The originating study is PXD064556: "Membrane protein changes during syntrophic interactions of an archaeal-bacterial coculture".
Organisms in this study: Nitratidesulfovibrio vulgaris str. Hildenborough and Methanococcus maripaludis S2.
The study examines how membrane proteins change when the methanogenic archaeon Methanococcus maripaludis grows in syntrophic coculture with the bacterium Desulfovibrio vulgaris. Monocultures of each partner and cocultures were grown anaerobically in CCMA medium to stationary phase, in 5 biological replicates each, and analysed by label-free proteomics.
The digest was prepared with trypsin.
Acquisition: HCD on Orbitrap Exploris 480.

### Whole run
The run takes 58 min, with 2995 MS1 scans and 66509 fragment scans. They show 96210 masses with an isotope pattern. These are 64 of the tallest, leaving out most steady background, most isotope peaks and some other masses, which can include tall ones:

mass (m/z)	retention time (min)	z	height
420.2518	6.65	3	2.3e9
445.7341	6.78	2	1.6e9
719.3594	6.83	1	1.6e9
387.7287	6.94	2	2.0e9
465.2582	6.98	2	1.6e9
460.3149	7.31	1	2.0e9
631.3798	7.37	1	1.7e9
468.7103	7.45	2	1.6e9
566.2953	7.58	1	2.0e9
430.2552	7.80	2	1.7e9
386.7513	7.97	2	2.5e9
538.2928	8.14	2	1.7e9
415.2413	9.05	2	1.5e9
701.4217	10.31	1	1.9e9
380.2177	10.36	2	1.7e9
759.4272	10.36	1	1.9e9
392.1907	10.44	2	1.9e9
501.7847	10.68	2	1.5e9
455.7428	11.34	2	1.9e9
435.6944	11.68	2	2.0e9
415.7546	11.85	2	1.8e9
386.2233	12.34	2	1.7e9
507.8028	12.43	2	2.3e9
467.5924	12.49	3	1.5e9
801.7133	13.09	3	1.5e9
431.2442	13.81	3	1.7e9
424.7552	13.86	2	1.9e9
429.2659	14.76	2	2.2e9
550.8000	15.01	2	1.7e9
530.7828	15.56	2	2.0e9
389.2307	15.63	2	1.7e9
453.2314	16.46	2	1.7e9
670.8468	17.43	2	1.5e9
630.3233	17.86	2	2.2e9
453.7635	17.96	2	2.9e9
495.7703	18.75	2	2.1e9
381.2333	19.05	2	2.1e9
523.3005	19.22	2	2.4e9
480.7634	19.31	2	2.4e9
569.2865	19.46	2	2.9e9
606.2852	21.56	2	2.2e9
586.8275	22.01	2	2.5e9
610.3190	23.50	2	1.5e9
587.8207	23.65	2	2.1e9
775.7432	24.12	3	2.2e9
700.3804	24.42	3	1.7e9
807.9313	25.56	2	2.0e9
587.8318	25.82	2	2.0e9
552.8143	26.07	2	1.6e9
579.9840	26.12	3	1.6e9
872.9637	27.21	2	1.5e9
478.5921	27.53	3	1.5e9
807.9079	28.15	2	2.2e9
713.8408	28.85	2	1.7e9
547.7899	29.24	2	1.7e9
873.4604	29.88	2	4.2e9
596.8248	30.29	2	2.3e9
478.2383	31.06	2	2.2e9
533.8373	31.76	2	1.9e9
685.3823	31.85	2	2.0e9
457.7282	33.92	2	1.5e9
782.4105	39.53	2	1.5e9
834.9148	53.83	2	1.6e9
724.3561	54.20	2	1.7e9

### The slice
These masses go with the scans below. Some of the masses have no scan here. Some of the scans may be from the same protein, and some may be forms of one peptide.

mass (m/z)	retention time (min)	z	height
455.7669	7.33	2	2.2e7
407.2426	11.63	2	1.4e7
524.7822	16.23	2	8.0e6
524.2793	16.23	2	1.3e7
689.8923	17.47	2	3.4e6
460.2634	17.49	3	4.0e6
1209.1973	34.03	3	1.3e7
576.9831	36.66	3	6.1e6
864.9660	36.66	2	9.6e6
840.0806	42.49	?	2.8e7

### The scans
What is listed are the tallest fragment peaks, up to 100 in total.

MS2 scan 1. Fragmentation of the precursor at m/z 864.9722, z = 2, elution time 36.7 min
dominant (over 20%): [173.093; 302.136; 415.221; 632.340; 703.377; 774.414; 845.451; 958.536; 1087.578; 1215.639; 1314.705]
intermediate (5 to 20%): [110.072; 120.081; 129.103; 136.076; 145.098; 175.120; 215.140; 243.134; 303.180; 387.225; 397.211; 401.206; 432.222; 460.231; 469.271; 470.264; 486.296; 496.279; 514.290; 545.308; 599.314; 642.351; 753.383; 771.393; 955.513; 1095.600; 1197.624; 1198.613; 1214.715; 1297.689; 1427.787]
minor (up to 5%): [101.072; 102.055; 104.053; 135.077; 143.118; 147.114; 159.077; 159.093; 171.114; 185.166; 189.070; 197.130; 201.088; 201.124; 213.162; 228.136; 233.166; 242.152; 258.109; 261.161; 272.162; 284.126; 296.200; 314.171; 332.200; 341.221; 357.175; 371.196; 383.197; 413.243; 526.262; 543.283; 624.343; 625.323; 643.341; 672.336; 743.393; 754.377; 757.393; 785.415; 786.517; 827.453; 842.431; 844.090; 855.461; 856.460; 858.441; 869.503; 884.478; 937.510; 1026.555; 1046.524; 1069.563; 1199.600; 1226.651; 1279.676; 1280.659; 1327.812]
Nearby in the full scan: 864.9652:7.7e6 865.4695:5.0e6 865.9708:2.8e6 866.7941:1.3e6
Sequence: TAELVQEIAAASIEQR
Match confidence: 90%
From: Methyl-accepting chemotaxis protein (DVU_1962, Q72AN0, Nitratidesulfovibrio vulgaris)
Peaks accounted for: 1215.64 -> y11; 845.45 -> y8; 1087.58 -> y10; 958.54 -> y9; 302.14 -> b3; 774.41 -> y7; 415.22 -> b4; 703.38 -> y6; 1314.71 -> y12; 632.34 -> y5; 173.09 -> b2; 514.29 -> b5; 1198.61 -> y11-17; 771.39 -> b7; 303.18 -> y2; 175.12 -> y1; 496.28 -> b5-18; 432.22 -> y3; 486.30 -> a5; 243.13 -> EL internal; 545.31 -> y4; 387.23 -> a4; 145.10 -> a2; 397.21 -> b4-18; 1197.62 -> y11-18; 642.35 -> b6; 599.31 -> y11-18(2+); 470.26 -> ELVQ internal; 1427.79 -> y13; 753.38 -> b7-18; 955.51 -> b9; 215.14 -> EL-28 internal; 314.17 -> AEL internal; 884.48 -> b8; 228.14 -> VQ internal; 258.11 -> QE internal; 624.34 -> b6-18; 201.09 -> AE internal; 371.20 -> QEI internal; 101.07 -> imm(Q); 1069.56 -> y10-18; 185.17 -> LV-28 internal; 102.06 -> imm(E); 201.12 -> SI internal; 213.16 -> LV internal; 341.22 -> LVQ internal; 284.13 -> b3-18; 937.51 -> b9-18; 413.24 -> AELV internal; 1026.56 -> b10; 625.32 -> b6-17; 743.39 -> a7; 757.39 -> y7-17
Likely interfering peptide: SALELGTNGVLLASGVVK [z=2] - 147.11 -> y1; 159.08 -> b2; 272.16 -> b3; 401.21 -> b4; 786.52 -> y8; 1214.72 -> y13

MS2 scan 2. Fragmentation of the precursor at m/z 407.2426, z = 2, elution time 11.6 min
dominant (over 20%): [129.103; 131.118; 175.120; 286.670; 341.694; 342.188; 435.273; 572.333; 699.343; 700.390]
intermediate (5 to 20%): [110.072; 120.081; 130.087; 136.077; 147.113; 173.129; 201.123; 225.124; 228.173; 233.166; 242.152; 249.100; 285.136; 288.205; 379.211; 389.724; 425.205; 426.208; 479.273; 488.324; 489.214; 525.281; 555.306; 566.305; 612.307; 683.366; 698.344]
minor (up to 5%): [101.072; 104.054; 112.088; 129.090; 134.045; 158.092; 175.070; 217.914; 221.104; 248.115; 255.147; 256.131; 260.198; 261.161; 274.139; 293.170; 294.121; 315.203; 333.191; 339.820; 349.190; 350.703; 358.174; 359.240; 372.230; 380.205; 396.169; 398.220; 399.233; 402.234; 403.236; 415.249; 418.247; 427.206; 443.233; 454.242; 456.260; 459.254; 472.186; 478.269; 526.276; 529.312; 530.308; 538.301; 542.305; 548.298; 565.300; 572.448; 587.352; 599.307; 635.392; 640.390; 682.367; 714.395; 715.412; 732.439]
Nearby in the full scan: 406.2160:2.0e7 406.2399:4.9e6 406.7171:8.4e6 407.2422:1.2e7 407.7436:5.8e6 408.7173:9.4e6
Sequence: unassigned

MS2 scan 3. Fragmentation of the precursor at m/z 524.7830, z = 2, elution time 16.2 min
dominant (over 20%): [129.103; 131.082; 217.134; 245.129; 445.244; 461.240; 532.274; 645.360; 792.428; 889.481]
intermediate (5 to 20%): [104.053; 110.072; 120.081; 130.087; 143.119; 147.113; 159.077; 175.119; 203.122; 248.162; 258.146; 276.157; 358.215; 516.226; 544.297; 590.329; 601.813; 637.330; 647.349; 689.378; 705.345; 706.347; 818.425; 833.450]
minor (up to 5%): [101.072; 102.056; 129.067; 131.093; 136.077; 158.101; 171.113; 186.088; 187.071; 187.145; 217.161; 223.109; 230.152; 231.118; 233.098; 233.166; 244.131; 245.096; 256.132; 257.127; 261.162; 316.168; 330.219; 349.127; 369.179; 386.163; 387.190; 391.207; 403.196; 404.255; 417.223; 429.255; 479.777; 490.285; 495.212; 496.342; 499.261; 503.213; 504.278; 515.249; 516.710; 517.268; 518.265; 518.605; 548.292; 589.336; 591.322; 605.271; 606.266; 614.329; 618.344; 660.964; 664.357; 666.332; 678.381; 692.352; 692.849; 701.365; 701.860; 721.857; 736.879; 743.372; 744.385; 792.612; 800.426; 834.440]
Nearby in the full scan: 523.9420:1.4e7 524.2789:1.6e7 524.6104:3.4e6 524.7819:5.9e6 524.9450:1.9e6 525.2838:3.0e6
Sequence: SAPFIAGQEK selected as M+1
Match confidence: 99%
From: Methyl-accepting chemotaxis protein (DVU_1962, Q72AN0, Nitratidesulfovibrio vulgaris)
Peaks accounted for: 645.36 -> y6; 445.24 -> y8(2+); 217.13 -> PF-28 internal; 532.27 -> y5; 792.43 -> y7; 245.13 -> PF internal; 129.10 -> y1-18; 131.08 -> a2; 889.48 -> y8; 461.24 -> y4; 159.08 -> b2; 147.11 -> y1; 358.22 -> PFI internal; 120.08 -> imm(F); 130.09 -> y1-17; 258.15 -> y2-18; 276.16 -> y2; 101.07 -> imm(Q); 233.17 -> FI-28 internal; 614.33 -> PFIAGQ internal; 256.13 -> b3; 102.06 -> imm(E); 387.19 -> y3-17; 429.26 -> APFI internal; 515.25 -> y5-17; 186.09 -> GQ internal; 403.20 -> b4; 257.13 -> AGQ internal; 129.07 -> AG internal; 261.16 -> FI internal; 316.17 -> APF internal

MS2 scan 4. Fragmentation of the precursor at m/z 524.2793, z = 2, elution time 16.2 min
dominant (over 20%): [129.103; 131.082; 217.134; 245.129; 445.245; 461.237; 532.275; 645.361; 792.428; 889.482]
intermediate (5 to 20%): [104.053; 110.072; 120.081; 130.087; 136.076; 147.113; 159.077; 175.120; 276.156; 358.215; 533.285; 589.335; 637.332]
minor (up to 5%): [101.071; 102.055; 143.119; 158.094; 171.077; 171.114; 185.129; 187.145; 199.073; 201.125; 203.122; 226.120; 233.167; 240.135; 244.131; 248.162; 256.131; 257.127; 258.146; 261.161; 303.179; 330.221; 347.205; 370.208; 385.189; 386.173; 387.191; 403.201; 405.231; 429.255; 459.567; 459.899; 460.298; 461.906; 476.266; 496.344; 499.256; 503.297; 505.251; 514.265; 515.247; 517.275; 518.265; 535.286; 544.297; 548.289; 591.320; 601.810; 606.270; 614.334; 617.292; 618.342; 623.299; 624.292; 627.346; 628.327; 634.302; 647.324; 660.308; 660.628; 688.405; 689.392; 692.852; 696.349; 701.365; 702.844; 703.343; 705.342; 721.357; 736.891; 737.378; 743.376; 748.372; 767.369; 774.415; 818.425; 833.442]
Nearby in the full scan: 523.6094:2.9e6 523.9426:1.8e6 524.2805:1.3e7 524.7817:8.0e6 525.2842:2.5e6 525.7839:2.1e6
Sequence: SAPFIAGQEK
Match confidence: 99%
From: Methyl-accepting chemotaxis protein (DVU_1962, Q72AN0, Nitratidesulfovibrio vulgaris)
Peaks accounted for: 645.36 -> y6; 445.25 -> y8(2+); 792.43 -> y7; 532.28 -> y5; 217.13 -> PF-28 internal; 245.13 -> PF internal; 889.48 -> y8; 129.10 -> y1-18; 131.08 -> a2; 461.24 -> y4; 358.22 -> PFI internal; 159.08 -> b2; 147.11 -> y1; 120.08 -> imm(F); 130.09 -> y1-17; 276.16 -> y2; 102.06 -> imm(E); 429.26 -> APFI internal; 258.15 -> y2-18; 614.33 -> PFIAGQ internal; 256.13 -> b3; 257.13 -> AGQ internal; 101.07 -> imm(Q); 233.17 -> FI-28 internal; 387.19 -> y3-17; 403.20 -> b4; 514.27 -> y5-18; 515.25 -> y5-17; 627.35 -> y6-18; 370.21 -> IAGQ internal; 185.13 -> IA internal; 385.19 -> b4-18; 628.33 -> y6-17; 774.42 -> y7-18; 261.16 -> FI internal
Likely interfering peptide: KWEKDDAYGAMVR [z=3] - 175.12 -> y1; 405.23 -> y3; 476.27 -> y4; 533.29 -> y5; 696.35 -> y6

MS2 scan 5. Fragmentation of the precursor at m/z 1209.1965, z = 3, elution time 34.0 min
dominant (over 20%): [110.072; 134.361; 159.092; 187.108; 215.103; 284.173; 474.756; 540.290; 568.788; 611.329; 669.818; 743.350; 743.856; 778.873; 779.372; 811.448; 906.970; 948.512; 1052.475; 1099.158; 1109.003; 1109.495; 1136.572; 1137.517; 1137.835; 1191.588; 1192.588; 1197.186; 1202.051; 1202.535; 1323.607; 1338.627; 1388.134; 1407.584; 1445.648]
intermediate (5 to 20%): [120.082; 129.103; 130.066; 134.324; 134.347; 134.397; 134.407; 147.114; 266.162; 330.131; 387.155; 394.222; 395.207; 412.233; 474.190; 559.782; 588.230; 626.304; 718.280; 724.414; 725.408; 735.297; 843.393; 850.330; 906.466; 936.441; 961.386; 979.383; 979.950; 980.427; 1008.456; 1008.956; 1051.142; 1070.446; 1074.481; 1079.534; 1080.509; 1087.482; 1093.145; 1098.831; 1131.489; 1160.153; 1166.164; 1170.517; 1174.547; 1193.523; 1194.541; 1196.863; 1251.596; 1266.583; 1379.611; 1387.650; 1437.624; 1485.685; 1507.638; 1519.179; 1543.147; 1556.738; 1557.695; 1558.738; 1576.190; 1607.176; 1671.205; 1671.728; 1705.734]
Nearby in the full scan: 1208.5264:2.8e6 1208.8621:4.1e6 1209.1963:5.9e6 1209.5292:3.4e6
Sequence: unassigned
A peptide near this m/z would explain some peaks: DVDGSNFDENKWNSGSWEAFSDGMHSIAQQHK [z=3] - 147.11 -> y1; 215.10 -> b2; 284.17 -> y2; 330.13 -> b3; 412.23 -> y3; 540.29 -> y4; 588.23 -> b6; 611.33 -> y5; 724.41 -> y6; 735.30 -> b7; 1079.53 -> y9; 1251.60 -> y11; 1338.63 -> y12; 1407.58 -> b12; 1485.69 -> y13; 1556.74 -> y14

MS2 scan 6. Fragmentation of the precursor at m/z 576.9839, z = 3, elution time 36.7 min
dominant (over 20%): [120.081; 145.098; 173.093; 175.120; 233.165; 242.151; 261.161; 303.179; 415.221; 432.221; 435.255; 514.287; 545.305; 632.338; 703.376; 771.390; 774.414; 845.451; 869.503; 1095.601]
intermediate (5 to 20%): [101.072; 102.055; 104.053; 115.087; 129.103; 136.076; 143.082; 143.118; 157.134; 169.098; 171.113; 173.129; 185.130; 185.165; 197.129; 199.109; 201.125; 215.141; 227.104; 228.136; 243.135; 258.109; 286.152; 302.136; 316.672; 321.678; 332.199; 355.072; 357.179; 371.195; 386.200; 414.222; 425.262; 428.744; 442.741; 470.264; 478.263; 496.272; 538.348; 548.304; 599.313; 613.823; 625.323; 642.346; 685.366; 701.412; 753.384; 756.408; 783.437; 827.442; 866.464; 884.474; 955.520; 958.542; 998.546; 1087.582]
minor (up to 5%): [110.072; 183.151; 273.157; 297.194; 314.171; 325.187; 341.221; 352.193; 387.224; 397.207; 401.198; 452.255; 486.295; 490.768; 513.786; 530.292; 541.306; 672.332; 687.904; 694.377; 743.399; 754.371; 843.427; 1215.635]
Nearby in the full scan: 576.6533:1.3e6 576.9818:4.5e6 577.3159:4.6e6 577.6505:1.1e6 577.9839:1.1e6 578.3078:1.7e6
Same neutral mass as scan 1, in a different charge state and at about the same time. The peaks in common include that scan's y4, y5, y6, y7, y8, y9, y10 and y11.
Sequence: TAELVQEIAAASIEQR
Match confidence: 90%
From: Methyl-accepting chemotaxis protein (DVU_1962, Q72AN0, Nitratidesulfovibrio vulgaris)
Peaks accounted for: 845.45 -> y8; 632.34 -> y5; 703.38 -> y6; 774.41 -> y7; 771.39 -> b7; 545.31 -> y4; 432.22 -> y3; 173.09 -> b2; 145.10 -> a2; 514.29 -> b5; 303.18 -> y2; 415.22 -> b4; 175.12 -> y1; 642.35 -> b6; 302.14 -> b3; 102.06 -> imm(E); 958.54 -> y9; 258.11 -> QE internal; 884.47 -> b8; 143.08 -> AA internal; 357.18 -> VQE internal; 753.38 -> b7-18; 955.52 -> b9; 101.07 -> imm(Q); 1087.58 -> y10; 173.13 -> SI-28 internal; 599.31 -> y11-18(2+); 243.14 -> EL internal; 827.44 -> y8-18; 115.09 -> AA-28 internal; 470.26 -> ELVQ internal; 228.14 -> VQ internal; 756.41 -> y7-18; 371.20 -> QEI internal; 414.22 -> y8-18(2+); 185.13 -> IA internal; 625.32 -> b6-17; 286.15 -> y2-17; 201.13 -> SI internal; 866.46 -> b8-18; 316.67 -> y5(2+); 496.27 -> b5-18; 685.37 -> y6-18; 215.14 -> EL-28 internal; 157.13 -> IA-28 internal; 743.40 -> a7; 754.37 -> b7-17; 397.21 -> b4-18; 314.17 -> AEL internal; 1215.64 -> y11; 387.22 -> a4; 352.19 -> y6(2+); 341.22 -> LVQ internal; 273.16 -> y4(2+); 486.30 -> a5

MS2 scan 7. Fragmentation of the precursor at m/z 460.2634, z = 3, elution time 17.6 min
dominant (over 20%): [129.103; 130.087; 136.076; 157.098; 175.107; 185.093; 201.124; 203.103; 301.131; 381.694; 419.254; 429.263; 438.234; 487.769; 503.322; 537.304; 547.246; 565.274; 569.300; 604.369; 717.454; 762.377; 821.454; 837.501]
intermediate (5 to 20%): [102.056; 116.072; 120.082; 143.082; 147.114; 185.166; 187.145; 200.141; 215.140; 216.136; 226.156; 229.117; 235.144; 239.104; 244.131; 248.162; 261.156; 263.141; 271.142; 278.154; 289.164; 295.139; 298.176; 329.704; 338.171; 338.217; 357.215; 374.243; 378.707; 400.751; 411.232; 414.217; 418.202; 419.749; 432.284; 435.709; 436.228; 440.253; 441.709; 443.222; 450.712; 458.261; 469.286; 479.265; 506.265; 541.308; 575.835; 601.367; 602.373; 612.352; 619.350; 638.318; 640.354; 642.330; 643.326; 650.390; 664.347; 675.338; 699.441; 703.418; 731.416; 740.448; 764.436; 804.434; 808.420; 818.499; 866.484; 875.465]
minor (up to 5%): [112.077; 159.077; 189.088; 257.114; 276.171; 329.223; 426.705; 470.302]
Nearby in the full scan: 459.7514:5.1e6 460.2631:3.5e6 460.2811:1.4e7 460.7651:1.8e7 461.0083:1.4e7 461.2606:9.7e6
Sequence: VEVDVPKAPATPR
Match confidence: 90%
From: Methyl-accepting chemotaxis protein (DVU_1962, Q72AN0, Nitratidesulfovibrio vulgaris)
Peaks accounted for: 821.45 -> b8-17; 837.50 -> y8; 419.25 -> y8(2+); 201.12 -> a2; 541.31 -> y5; 229.12 -> b2; 612.35 -> y6; 575.84 -> y11(2+); 411.23 -> b8-17(2+); 640.35 -> y12(2+); 102.06 -> imm(E); 740.45 -> y7; 443.22 -> b4
Likely interfering peptide: YHIIDMK [z=2] - 147.11 -> y1; 278.15 -> y2; 301.13 -> b2; 414.22 -> b3; 506.27 -> y4; 619.35 -> y5; 642.33 -> b5

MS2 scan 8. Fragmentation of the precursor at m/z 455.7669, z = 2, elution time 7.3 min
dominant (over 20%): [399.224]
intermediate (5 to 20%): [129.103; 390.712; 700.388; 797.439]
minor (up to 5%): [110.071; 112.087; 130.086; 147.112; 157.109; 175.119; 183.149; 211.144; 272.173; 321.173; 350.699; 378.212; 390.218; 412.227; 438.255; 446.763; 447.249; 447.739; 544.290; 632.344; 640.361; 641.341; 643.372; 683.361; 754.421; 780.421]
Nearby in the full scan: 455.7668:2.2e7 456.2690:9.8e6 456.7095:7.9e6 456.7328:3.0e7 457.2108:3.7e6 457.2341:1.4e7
Sequence: IPGGGTRPR
Match confidence: 99%
From: Methyl-accepting chemotaxis protein (DVU_1962, Q72AN0, Nitratidesulfovibrio vulgaris)
Peaks accounted for: 399.22 -> y8(2+); 390.71 -> y8-17(2+); 700.39 -> y7; 797.44 -> y8; 446.76 -> precursor-18(2+); 683.36 -> y7-17; 447.25 -> precursor-17(2+); 175.12 -> y1; 350.70 -> y7(2+); 390.22 -> y8-18(2+); 272.17 -> y2; 183.15 -> a2; 780.42 -> y8-17; 211.14 -> b2; 643.37 -> y6; 112.09 -> imm(R-17); 157.11 -> y1-18

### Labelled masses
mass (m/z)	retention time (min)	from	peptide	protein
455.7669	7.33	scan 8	IPGGGTRPR	Methyl-accepting chemotaxis protein (Q72AN0)
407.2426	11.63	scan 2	unassigned	-
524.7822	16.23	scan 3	SAPFIAGQEK selected as M+1	Methyl-accepting chemotaxis protein (Q72AN0)
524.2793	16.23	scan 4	SAPFIAGQEK	Methyl-accepting chemotaxis protein (Q72AN0)
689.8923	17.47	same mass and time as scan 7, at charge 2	VEVDVPKAPATPR	Methyl-accepting chemotaxis protein (Q72AN0)
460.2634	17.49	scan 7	VEVDVPKAPATPR	Methyl-accepting chemotaxis protein (Q72AN0)
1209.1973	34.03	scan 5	unassigned	-
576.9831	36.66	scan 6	TAELVQEIAAASIEQR	Methyl-accepting chemotaxis protein (Q72AN0)
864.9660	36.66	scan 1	TAELVQEIAAASIEQR	Methyl-accepting chemotaxis protein (Q72AN0)
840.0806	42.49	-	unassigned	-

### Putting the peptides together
- Scans 1, 3, 4, 6, 7 and 8: 4 peptides of Methyl-accepting chemotaxis protein (DVU_1962, Q72AN0, Nitratidesulfovibrio vulgaris). These scans cover residues 602-617, 667-685 and 692-704 of its 720 residues.